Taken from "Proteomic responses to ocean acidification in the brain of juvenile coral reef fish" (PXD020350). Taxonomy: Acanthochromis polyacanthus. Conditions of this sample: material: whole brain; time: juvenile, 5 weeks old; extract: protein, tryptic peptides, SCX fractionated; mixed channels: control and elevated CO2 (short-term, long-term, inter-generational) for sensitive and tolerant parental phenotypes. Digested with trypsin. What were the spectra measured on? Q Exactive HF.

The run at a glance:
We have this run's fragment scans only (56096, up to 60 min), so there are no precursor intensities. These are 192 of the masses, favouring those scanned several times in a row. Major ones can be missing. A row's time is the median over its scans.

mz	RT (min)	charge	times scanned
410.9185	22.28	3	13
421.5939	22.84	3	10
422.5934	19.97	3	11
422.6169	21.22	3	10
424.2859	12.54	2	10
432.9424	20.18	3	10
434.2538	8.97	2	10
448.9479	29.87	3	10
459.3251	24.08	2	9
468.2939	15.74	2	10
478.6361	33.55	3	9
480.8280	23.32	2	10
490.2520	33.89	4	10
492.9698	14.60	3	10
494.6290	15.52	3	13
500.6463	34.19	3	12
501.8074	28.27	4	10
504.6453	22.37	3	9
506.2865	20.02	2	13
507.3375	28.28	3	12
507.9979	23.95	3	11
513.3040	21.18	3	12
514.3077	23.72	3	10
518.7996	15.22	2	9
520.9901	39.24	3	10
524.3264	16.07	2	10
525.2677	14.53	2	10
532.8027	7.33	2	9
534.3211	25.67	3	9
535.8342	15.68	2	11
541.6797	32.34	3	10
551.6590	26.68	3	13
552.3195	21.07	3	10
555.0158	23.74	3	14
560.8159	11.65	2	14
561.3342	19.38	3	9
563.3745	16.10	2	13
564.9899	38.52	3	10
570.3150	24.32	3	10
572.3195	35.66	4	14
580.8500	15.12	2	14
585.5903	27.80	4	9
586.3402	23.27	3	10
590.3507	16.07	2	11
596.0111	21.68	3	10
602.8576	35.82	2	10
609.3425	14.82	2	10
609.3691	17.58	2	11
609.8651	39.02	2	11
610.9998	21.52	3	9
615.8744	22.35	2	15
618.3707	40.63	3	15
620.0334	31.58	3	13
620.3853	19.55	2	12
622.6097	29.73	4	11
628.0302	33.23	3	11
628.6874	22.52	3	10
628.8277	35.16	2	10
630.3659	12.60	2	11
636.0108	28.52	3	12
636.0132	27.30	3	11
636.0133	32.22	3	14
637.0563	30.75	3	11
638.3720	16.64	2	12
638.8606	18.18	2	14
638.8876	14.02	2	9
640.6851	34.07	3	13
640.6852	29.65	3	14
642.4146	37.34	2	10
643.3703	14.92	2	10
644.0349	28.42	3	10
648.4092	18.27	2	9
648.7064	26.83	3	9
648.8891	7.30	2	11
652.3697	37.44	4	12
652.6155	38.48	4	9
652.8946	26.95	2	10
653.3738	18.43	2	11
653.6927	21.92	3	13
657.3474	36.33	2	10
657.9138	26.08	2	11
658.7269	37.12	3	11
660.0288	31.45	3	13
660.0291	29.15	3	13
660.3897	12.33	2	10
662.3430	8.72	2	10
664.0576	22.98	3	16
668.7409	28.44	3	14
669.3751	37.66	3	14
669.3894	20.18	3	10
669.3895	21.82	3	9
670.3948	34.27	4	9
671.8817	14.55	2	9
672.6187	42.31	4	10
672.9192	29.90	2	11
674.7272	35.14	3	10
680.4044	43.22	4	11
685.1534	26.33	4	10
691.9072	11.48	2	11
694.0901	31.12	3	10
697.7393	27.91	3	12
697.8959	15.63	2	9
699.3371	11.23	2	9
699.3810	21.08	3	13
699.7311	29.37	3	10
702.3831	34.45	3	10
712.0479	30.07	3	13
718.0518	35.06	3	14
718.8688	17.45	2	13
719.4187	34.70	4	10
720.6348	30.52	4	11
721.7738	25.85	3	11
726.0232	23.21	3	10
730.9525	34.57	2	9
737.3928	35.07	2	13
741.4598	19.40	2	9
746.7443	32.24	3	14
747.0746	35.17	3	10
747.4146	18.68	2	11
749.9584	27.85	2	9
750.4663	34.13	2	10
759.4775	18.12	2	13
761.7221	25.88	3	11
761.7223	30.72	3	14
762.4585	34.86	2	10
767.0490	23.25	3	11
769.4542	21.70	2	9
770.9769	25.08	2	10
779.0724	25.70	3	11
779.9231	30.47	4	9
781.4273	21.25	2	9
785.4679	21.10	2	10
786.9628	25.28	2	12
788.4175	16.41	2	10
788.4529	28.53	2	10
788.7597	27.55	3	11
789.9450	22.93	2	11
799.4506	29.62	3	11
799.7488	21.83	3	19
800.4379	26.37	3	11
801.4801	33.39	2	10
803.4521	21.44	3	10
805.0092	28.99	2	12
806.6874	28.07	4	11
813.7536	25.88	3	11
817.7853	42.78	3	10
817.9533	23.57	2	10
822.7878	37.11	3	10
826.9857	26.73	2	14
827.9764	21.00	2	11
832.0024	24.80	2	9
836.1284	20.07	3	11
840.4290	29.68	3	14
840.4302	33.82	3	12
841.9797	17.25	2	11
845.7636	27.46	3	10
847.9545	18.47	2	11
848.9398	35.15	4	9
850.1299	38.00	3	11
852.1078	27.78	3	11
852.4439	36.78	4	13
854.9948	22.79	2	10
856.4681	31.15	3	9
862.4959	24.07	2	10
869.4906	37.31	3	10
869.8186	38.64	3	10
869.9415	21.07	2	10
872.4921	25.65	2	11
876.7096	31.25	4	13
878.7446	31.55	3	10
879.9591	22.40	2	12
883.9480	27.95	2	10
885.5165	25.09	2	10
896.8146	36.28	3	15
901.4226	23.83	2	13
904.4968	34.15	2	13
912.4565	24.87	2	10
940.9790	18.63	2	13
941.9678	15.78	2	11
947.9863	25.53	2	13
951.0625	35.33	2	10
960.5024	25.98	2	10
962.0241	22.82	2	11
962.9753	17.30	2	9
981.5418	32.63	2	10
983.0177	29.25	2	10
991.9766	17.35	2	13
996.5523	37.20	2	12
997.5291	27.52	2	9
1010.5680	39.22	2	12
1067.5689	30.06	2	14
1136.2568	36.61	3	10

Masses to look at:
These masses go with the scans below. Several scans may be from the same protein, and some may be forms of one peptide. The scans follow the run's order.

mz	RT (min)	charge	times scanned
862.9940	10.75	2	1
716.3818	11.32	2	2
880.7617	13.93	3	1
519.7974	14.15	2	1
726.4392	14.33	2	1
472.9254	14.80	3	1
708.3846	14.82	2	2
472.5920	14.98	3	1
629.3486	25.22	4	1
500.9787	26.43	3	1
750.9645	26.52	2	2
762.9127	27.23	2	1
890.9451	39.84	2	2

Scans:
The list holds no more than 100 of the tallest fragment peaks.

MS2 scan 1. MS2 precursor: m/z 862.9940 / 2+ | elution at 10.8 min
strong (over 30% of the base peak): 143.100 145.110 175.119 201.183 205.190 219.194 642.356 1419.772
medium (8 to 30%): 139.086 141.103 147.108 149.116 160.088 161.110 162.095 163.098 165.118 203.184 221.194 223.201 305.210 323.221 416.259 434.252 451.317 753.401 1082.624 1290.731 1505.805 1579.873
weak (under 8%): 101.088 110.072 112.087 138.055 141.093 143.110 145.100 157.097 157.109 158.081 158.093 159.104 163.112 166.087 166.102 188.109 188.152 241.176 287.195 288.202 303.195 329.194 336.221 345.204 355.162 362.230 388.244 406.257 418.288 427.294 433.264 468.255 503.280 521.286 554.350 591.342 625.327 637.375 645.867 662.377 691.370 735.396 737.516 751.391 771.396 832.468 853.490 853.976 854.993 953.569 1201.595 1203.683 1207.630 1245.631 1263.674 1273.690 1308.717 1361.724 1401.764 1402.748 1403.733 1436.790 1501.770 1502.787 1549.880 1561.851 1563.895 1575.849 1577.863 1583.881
Interpreted peaks: {"175.119": "y1", "288.202": "y2", "416.259": "y3", "642.356": "y5", "771.396": "y6", "1203.683": "y7", "1290.731": "y8", "645.867": "y8^2+", "434.252": "b1", "521.286": "b2", "953.569": "b3", "1082.624": "b4", "1308.717": "b6", "1436.790": "b7", "1549.880": "b8", "157.109": "y1-H2O", "158.093": "y1-NH3", "625.327": "y5-NH3", "1273.690": "y8-NH3", "503.280": "b2-H2O", "1419.772": "b7-NH3", "406.257": "a1", "853.490": "precursor-H2O^2+", "853.976": "precursor-NH3^2+", "355.162": "internal PEQ", "112.087": "R-NH3 immonium", "305.210": "intact tag"}
First choice: [+304.2054]-ESK[+304.2054]EPEQLR with an M+1 precursor (0.99)

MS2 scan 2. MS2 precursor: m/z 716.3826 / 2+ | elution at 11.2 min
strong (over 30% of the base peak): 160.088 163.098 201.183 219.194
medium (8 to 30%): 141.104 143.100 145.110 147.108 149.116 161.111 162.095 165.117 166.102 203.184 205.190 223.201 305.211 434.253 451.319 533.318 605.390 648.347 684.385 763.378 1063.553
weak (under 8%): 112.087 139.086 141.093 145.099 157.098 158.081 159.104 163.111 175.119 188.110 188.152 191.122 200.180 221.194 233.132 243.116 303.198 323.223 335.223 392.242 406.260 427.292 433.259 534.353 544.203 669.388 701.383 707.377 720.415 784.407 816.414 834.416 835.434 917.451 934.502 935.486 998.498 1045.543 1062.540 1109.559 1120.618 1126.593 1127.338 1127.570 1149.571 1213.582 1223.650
Interpreted peaks: {"451.319": "y1", "669.388": "y3", "784.407": "y4", "998.498": "y6", "434.253": "b1", "533.318": "b2", "648.347": "b3", "763.378": "b4", "834.416": "b5", "534.353": "y2-CH4SO", "605.390": "y3-CH4SO", "720.415": "y4-CH4SO", "816.414": "b5-H2O", "917.451": "b6-CH4SO", "406.260": "a1", "684.385": "precursor-CH4SO^2+", "707.377": "precursor-H2O^2+", "305.211": "intact tag"}
First choice: [+304.2054]-EVDDAM[+15.9949]K[+304.2054] (0.90)

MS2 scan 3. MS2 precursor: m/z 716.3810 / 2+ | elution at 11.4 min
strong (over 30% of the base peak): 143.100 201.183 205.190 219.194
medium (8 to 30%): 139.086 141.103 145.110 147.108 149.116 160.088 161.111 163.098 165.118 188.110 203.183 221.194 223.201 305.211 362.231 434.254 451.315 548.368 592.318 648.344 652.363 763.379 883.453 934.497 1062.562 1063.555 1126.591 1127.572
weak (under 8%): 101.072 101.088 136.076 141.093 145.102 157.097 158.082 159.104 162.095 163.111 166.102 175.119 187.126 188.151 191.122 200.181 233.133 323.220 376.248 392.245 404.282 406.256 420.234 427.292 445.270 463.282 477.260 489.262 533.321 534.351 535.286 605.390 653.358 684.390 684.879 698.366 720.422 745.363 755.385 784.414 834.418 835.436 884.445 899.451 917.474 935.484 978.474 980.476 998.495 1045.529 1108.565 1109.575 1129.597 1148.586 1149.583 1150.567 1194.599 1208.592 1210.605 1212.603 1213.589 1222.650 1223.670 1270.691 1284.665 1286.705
The same precursor as scan 2 and at about the same time. Shared peaks include scan 2's b1, b2, b3, b4, b5, y1, y4 and y6.
Interpreted peaks: {"451.315": "y1", "784.414": "y4", "899.451": "y5", "998.495": "y6", "434.254": "b1", "533.321": "b2", "648.344": "b3", "763.379": "b4", "834.418": "b5", "534.351": "y2-CH4SO", "605.390": "y3-CH4SO", "652.363": "y3-NH3", "745.363": "b4-H2O", "406.256": "a1", "305.211": "intact tag"}
First choice: [+304.2054]-EVDDAM[+15.9949]K[+304.2054] (0.90)

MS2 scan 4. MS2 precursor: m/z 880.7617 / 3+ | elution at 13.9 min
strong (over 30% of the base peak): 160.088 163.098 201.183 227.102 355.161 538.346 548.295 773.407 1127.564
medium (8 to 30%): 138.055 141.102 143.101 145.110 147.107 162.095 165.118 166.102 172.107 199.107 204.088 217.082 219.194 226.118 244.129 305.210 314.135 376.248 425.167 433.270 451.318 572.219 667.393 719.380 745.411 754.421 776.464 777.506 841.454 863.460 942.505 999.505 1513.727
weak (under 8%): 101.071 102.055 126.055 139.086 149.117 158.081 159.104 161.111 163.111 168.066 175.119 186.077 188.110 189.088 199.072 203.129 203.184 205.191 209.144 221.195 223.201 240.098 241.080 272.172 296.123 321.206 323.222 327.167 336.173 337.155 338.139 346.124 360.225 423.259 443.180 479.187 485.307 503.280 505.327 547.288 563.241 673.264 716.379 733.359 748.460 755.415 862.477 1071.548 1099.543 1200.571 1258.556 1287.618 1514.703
Interpreted peaks: {"451.318": "y1", "538.346": "y2", "667.393": "y3", "754.421": "y4", "841.454": "y5", "942.505": "y6", "1071.548": "y7", "1200.571": "y8", "1287.618": "y9", "1513.727": "y11", "376.248": "b1", "433.270": "b2", "548.295": "b3", "773.407": "b5", "999.505": "b7", "1127.564": "b8", "745.411": "a5", "296.123": "internal PES-H2O", "314.135": "internal PES", "346.124": "internal ESE", "355.161": "internal QPE", "572.219": "internal PESEE", "673.264": "internal PESEET", "101.071": "Q immonium", "102.055": "E immonium", "305.210": "intact tag"}
First choice: [+304.2054]-AGDPQPEQPESEETSSESK[+304.2054] (0.99)

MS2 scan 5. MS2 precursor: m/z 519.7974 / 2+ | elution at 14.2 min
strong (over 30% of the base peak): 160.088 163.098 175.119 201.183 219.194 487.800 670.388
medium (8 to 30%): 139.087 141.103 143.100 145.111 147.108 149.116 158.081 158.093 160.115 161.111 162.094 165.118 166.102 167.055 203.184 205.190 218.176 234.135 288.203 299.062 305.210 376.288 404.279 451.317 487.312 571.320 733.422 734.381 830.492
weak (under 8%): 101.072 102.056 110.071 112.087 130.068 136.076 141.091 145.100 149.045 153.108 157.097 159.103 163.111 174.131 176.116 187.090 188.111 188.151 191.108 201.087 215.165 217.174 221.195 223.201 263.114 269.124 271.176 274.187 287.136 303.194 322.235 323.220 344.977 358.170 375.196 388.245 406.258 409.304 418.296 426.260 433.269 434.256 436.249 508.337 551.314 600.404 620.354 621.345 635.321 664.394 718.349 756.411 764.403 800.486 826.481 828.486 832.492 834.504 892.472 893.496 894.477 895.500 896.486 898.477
Interpreted peaks: none
First choice: unassigned

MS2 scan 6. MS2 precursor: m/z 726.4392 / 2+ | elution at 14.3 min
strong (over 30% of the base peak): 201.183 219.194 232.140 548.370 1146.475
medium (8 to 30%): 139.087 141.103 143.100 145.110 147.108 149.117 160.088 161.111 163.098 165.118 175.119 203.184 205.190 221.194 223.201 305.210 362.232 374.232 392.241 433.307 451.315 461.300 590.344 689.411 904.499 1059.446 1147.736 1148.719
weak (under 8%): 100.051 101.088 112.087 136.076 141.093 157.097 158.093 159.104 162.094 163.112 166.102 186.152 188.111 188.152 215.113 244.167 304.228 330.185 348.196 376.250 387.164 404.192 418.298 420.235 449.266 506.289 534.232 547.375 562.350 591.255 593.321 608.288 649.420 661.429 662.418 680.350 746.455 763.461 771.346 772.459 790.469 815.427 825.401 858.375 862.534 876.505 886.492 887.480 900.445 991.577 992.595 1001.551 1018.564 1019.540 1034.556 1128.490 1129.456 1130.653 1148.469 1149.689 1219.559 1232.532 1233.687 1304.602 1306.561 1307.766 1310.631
Interpreted peaks: {"451.315": "y1", "548.370": "y2", "662.418": "y3", "763.461": "y4", "862.534": "y5", "991.577": "y6", "362.232": "b1", "461.300": "b2", "590.344": "b3", "689.411": "b4", "790.469": "b5", "904.499": "b6", "1001.551": "b7", "772.459": "b5-H2O", "886.492": "b6-H2O", "887.480": "b6-NH3", "433.307": "a2", "562.350": "a3", "876.505": "a6", "305.210": "intact tag"}
First choice: [+304.2054]-GVEVTNPK[+304.2054] (0.99)
Another precursor seems to contribute: [+304.2054]-SGGSSYGFGDGR/2 at m/z 725.85, with y1 175.119, y2 232.140, b2 449.266, b3 506.289, b4 593.321, b5 680.350, y7 771.346, y8 858.375, y11 1059.446

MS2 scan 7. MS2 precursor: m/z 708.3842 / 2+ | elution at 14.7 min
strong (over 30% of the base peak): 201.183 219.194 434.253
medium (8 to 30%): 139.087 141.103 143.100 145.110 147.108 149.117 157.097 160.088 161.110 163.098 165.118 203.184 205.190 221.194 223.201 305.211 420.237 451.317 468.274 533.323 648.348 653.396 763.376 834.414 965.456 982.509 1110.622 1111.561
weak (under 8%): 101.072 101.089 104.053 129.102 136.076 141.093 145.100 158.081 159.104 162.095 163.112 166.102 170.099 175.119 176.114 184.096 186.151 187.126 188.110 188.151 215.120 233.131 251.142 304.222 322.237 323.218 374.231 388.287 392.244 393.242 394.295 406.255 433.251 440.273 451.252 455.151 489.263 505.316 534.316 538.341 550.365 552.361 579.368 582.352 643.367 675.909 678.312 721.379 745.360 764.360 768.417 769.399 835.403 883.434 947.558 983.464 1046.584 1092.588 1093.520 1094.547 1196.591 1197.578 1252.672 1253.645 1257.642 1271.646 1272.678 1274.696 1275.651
Compared with scan 3, the neutral mass is about 15.99 Da lighter. Recurring here: scan 3's b1, b2, b3, b4, b5 and y1. Moved by the same mass: scan 3's y4 to 768.417, y6 to 982.509.
Interpreted peaks: {"451.317": "y1", "582.352": "y2", "653.396": "y3", "768.417": "y4", "883.434": "y5", "982.509": "y6", "434.253": "b1", "533.323": "b2", "648.348": "b3", "763.376": "b4", "834.414": "b5", "965.456": "b6", "745.360": "b4-H2O", "406.255": "a1", "104.053": "M immonium", "305.211": "intact tag"}
First choice: [+304.2054]-EVDDAMK[+304.2054] (0.99)

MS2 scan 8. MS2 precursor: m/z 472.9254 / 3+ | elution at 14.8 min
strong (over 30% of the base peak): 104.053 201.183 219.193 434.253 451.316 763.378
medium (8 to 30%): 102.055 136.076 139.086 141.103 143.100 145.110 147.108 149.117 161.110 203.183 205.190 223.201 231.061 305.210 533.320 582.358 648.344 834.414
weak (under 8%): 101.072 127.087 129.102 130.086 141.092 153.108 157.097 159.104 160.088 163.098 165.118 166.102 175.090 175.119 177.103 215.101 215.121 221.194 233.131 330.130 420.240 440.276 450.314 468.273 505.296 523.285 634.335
Interpreted peaks: {"451.316": "y1", "582.358": "y2", "434.253": "b1", "533.320": "b2", "648.344": "b3", "763.378": "b4", "834.414": "b5", "330.130": "internal VDD", "102.055": "E immonium", "104.053": "M immonium", "305.210": "intact tag"}
First choice: [+304.2054]-EVDDAMK[+304.2054] with an M+1 precursor (0.99)

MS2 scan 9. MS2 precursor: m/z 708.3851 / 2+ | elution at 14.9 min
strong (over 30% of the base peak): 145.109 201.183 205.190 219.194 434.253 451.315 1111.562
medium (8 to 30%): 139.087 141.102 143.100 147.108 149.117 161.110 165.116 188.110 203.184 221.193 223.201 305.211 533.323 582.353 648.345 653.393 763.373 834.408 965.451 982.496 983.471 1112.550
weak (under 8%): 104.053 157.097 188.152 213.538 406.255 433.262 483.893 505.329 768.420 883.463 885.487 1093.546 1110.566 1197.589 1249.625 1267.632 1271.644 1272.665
The same precursor as scan 7 and at about the same time. Shared peaks include scan 7's b3, b4, b5, b6, y1, y2, y3 and y4.
Interpreted peaks: {"451.315": "y1", "582.353": "y2", "653.393": "y3", "768.420": "y4", "434.253": "b1", "533.323": "b2", "648.345": "b3", "763.373": "b4", "834.408": "b5", "965.451": "b6", "406.255": "a1", "505.329": "a2", "104.053": "M immonium", "305.211": "intact tag"}
First choice: [+304.2054]-EVDDAMK[+304.2054] (0.99)

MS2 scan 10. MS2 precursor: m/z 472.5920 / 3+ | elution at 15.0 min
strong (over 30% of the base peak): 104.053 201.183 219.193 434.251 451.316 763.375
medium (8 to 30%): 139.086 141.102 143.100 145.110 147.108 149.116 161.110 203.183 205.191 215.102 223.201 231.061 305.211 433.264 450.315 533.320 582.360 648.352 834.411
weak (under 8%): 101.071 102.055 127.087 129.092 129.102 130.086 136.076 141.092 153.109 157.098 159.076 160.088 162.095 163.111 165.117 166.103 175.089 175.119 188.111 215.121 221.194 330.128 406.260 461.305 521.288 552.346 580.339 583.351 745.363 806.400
The same neutral mass as scan 7, in a different charge state and at about the same time. Shared peaks include that scan's b1, b2, b3, b4, b5, y1 and y2.
Interpreted peaks: {"451.316": "y1", "582.360": "y2", "434.251": "b1", "533.320": "b2", "648.352": "b3", "763.375": "b4", "834.411": "b5", "745.363": "b4-H2O", "406.260": "a1", "215.102": "internal VD", "231.061": "internal DD", "330.128": "internal VDD", "102.055": "E immonium", "104.053": "M immonium", "305.211": "intact tag"}
First choice: [+304.2054]-EVDDAMK[+304.2054] (0.99)

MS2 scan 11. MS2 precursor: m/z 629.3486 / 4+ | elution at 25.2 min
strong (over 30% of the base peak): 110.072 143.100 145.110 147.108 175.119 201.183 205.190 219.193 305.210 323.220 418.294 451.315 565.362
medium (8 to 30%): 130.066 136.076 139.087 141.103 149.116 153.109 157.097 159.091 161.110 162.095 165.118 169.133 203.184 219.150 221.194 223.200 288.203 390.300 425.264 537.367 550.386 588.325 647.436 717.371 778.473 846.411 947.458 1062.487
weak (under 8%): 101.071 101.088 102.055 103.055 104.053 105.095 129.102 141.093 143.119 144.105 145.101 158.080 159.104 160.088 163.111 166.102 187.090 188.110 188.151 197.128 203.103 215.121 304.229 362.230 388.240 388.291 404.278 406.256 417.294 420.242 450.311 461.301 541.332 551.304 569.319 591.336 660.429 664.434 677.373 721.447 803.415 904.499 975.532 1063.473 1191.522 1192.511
Interpreted peaks: {"175.119": "y1", "288.203": "y2", "425.264": "y3", "588.325": "y4", "717.371": "y5", "846.411": "y6", "947.458": "y7", "1062.487": "y8", "1191.522": "y9", "975.532": "y14^2+", "418.294": "b1", "565.362": "b2", "664.434": "b3", "721.447": "b4", "778.473": "b5", "803.415": "y10-H2O^2+", "390.300": "a1", "537.367": "a2", "677.373": "internal K[+304.2054]ED", "102.055": "E immonium", "110.072": "H immonium", "136.076": "Y immonium", "305.210": "intact tag"}
First choice: [+304.2054]-IFVGGIK[+304.2054]EDTEEYHIR (0.99)

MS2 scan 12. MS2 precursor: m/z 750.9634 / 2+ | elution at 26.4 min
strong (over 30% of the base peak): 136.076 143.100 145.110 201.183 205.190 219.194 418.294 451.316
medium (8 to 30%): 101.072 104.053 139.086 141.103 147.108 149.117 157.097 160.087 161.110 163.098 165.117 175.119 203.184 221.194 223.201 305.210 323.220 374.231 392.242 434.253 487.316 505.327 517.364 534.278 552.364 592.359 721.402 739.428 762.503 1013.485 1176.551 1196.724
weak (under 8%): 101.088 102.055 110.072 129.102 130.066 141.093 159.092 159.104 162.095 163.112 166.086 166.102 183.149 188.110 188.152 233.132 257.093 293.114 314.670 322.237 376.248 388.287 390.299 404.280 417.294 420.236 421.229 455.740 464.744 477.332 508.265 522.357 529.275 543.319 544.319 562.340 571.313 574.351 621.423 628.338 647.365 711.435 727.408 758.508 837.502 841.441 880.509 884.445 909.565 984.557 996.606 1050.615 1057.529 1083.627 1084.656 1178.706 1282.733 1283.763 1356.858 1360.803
Interpreted peaks: {"451.316": "y1", "552.364": "y2", "762.503": "y4", "909.565": "y5", "996.606": "y6", "392.242": "b1", "505.327": "b2", "592.359": "b3", "739.428": "b4", "1050.615": "b7", "487.316": "b2-H2O", "574.351": "b3-H2O", "477.332": "a2", "711.435": "a4", "305.210": "intact tag"}
First choice: [+304.2054]-SISFPLTK[+304.2054] (0.90)

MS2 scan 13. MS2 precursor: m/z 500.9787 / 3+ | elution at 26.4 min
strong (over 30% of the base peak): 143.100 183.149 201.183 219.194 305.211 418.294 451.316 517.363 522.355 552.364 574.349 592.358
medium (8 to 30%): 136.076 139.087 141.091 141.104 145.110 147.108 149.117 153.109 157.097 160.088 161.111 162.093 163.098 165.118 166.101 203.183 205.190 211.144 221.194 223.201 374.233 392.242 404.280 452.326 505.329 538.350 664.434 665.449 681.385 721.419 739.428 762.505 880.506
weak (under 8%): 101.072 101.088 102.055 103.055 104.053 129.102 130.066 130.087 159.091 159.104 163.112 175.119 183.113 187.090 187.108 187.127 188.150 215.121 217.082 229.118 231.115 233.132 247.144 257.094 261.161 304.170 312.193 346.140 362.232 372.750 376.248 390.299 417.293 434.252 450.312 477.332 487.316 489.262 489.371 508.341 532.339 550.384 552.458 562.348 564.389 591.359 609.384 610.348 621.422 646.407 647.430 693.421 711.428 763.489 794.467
The same neutral mass as scan 12, in a different charge state and at about the same time. The peaks in common include scan 12's b1, b2, b3, b4, y1, y2 and y4.
Interpreted peaks: {"451.316": "y1", "552.364": "y2", "665.449": "y3", "762.505": "y4", "392.242": "b1", "505.329": "b2", "592.358": "b3", "739.428": "b4", "647.430": "y3-H2O", "372.750": "y4-H2O^2+", "487.316": "b2-H2O", "574.349": "b3-H2O", "721.419": "b4-H2O", "477.332": "a2", "711.428": "a4", "312.193": "internal PLT", "305.211": "intact tag"}
First choice: [+304.2054]-SISFPLTK[+304.2054] (0.99)

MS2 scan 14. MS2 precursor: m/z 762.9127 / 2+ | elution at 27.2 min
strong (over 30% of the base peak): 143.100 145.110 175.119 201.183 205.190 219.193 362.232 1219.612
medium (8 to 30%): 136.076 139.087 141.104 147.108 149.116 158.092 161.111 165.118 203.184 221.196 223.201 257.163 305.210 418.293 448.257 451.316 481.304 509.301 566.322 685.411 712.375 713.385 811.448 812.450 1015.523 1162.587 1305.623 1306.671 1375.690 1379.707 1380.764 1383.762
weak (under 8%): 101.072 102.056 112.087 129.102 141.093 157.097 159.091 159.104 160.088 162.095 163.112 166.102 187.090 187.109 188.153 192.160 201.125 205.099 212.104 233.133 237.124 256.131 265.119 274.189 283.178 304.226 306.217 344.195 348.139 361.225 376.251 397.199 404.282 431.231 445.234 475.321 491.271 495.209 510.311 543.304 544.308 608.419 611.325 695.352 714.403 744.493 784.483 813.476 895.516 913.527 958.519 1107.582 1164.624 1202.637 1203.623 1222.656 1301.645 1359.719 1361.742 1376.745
Interpreted peaks: {"175.119": "y1", "274.189": "y2", "361.225": "y3", "448.257": "y4", "611.325": "y5", "712.375": "y6", "1015.523": "y9", "1162.587": "y10", "362.232": "b1", "509.301": "b2", "566.322": "b3", "713.385": "b4", "812.450": "b5", "158.092": "y1-NH3", "257.163": "y2-NH3", "344.195": "y3-NH3", "431.231": "y4-NH3", "895.516": "b6-H2O", "481.304": "a2", "112.087": "R-NH3 immonium", "136.076": "Y immonium"}
First choice: [+304.2054]-GFGFVTYSSVR with an M+1 precursor (0.99)

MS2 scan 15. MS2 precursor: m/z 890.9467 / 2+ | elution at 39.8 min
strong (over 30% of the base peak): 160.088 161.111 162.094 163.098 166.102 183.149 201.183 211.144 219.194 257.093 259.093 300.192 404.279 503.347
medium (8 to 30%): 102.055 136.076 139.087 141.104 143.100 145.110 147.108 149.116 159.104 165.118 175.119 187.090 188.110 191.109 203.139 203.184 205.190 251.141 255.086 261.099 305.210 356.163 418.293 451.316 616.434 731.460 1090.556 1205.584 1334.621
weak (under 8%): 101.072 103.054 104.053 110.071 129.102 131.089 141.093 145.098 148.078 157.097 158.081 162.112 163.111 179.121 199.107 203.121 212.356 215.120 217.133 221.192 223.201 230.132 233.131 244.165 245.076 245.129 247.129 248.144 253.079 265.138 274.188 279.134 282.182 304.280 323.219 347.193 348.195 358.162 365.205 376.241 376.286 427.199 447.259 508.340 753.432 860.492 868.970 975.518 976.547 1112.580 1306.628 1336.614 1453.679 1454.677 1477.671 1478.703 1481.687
Interpreted peaks: {"203.139": "y2", "300.192": "y3", "447.259": "y4", "404.279": "b1", "503.347": "b2", "616.434": "b3", "731.460": "b4", "860.492": "b5", "975.518": "b6", "1090.556": "b7", "1205.584": "b8", "1334.621": "b9", "1481.687": "b10", "282.182": "y3-H2O", "376.286": "a1", "1306.628": "a9", "358.162": "internal LDE", "102.055": "E immonium", "305.210": "intact tag"}
First choice: [+304.2054]-VVLDEDDDEFPLA (0.99)

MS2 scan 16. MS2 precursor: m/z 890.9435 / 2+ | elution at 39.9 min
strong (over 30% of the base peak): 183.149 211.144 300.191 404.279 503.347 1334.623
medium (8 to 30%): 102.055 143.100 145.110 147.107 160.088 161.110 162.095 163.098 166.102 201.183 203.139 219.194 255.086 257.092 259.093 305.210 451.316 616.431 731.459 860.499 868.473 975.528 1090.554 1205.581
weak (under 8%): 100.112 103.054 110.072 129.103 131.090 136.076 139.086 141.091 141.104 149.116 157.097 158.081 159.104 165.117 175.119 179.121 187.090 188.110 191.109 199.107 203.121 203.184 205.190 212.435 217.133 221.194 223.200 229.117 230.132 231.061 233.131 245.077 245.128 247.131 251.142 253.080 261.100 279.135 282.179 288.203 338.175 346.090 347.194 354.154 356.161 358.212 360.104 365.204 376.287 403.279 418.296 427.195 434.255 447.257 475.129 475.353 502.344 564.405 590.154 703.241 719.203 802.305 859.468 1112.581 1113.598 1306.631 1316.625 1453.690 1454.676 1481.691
The same precursor as scan 15 and at about the same time. Recurring here: that scan's b6, b7, b8, b9, b10, y2, y3 and y4.
Interpreted peaks: {"203.139": "y2", "300.191": "y3", "447.257": "y4", "404.279": "b1", "503.347": "b2", "616.431": "b3", "731.459": "b4", "860.499": "b5", "975.528": "b6", "1090.554": "b7", "1205.581": "b8", "1334.623": "b9", "1481.691": "b10", "282.179": "y3-H2O", "376.287": "a1", "475.353": "a2", "1306.631": "a9", "1453.690": "a10", "346.090": "internal DDD", "358.212": "internal FPL", "360.104": "internal DED", "475.129": "internal DEDD", "102.055": "E immonium", "305.210": "intact tag"}
First choice: [+304.2054]-VVLDEDDDEFPLA (0.99)

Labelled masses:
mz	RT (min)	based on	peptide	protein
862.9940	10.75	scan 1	[+304.2054]-ESK[+304.2054]EPEQLR with an M+1 precursor	Heterogeneous nuclear ribonucleoprotein A3 (A0A3Q1EDH2)
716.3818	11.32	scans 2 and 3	[+304.2054]-EVDDAM[+15.9949]K[+304.2054]	Heterogeneous nuclear ribonucleoprotein A3 (A0A3Q1EDH2)
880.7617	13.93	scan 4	[+304.2054]-AGDPQPEQPESEETSSESK[+304.2054]	CAAX prenyl protease (A0A3Q1F1M7)
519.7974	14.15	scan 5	unknown	-
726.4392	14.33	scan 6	[+304.2054]-GVEVTNPK[+304.2054]	Anion exchange protein (A0A3Q1GW57)
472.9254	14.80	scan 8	[+304.2054]-EVDDAMK[+304.2054] with an M+1 precursor	Heterogeneous nuclear ribonucleoprotein A3 (A0A3Q1EDH2)
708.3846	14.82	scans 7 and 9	[+304.2054]-EVDDAMK[+304.2054]	Heterogeneous nuclear ribonucleoprotein A3 (A0A3Q1EDH2)
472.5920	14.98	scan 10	[+304.2054]-EVDDAMK[+304.2054]	Heterogeneous nuclear ribonucleoprotein A3 (A0A3Q1EDH2)
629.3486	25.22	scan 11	[+304.2054]-IFVGGIK[+304.2054]EDTEEYHIR	Heterogeneous nuclear ribonucleoprotein A3 (A0A3Q1EDH2)
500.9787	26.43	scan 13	[+304.2054]-SISFPLTK[+304.2054]	CAAX prenyl protease (A0A3Q1F1M7)
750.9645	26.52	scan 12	[+304.2054]-SISFPLTK[+304.2054]	CAAX prenyl protease (A0A3Q1F1M7)
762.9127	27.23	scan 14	[+304.2054]-GFGFVTYSSVR with an M+1 precursor	Heterogeneous nuclear ribonucleoprotein A3 (A0A3Q1EDH2)
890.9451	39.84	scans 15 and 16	[+304.2054]-VVLDEDDDEFPLA	Anion exchange protein (A0A3Q1GW57)

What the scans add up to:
- Scans 1, 2, 3, 7, 8, 9, 10, 11 and 14: 4 peptides of Heterogeneous nuclear ribonucleoprotein A3 (A0A3Q1EDH2). These scans cover residues 35-43, 85-102 and 136-151 of its 365 residues.
- Scans 4, 12 and 13: 2 peptides of CAAX prenyl protease (A0A3Q1F1M7). These scans cover residues 239-246 and 288-306 of its 467 residues.
- Scans 6, 15 and 16: 2 peptides of Anion exchange protein (A0A3Q1GW57). These scans cover residues 653-660 and 905-917 of its 917 residues.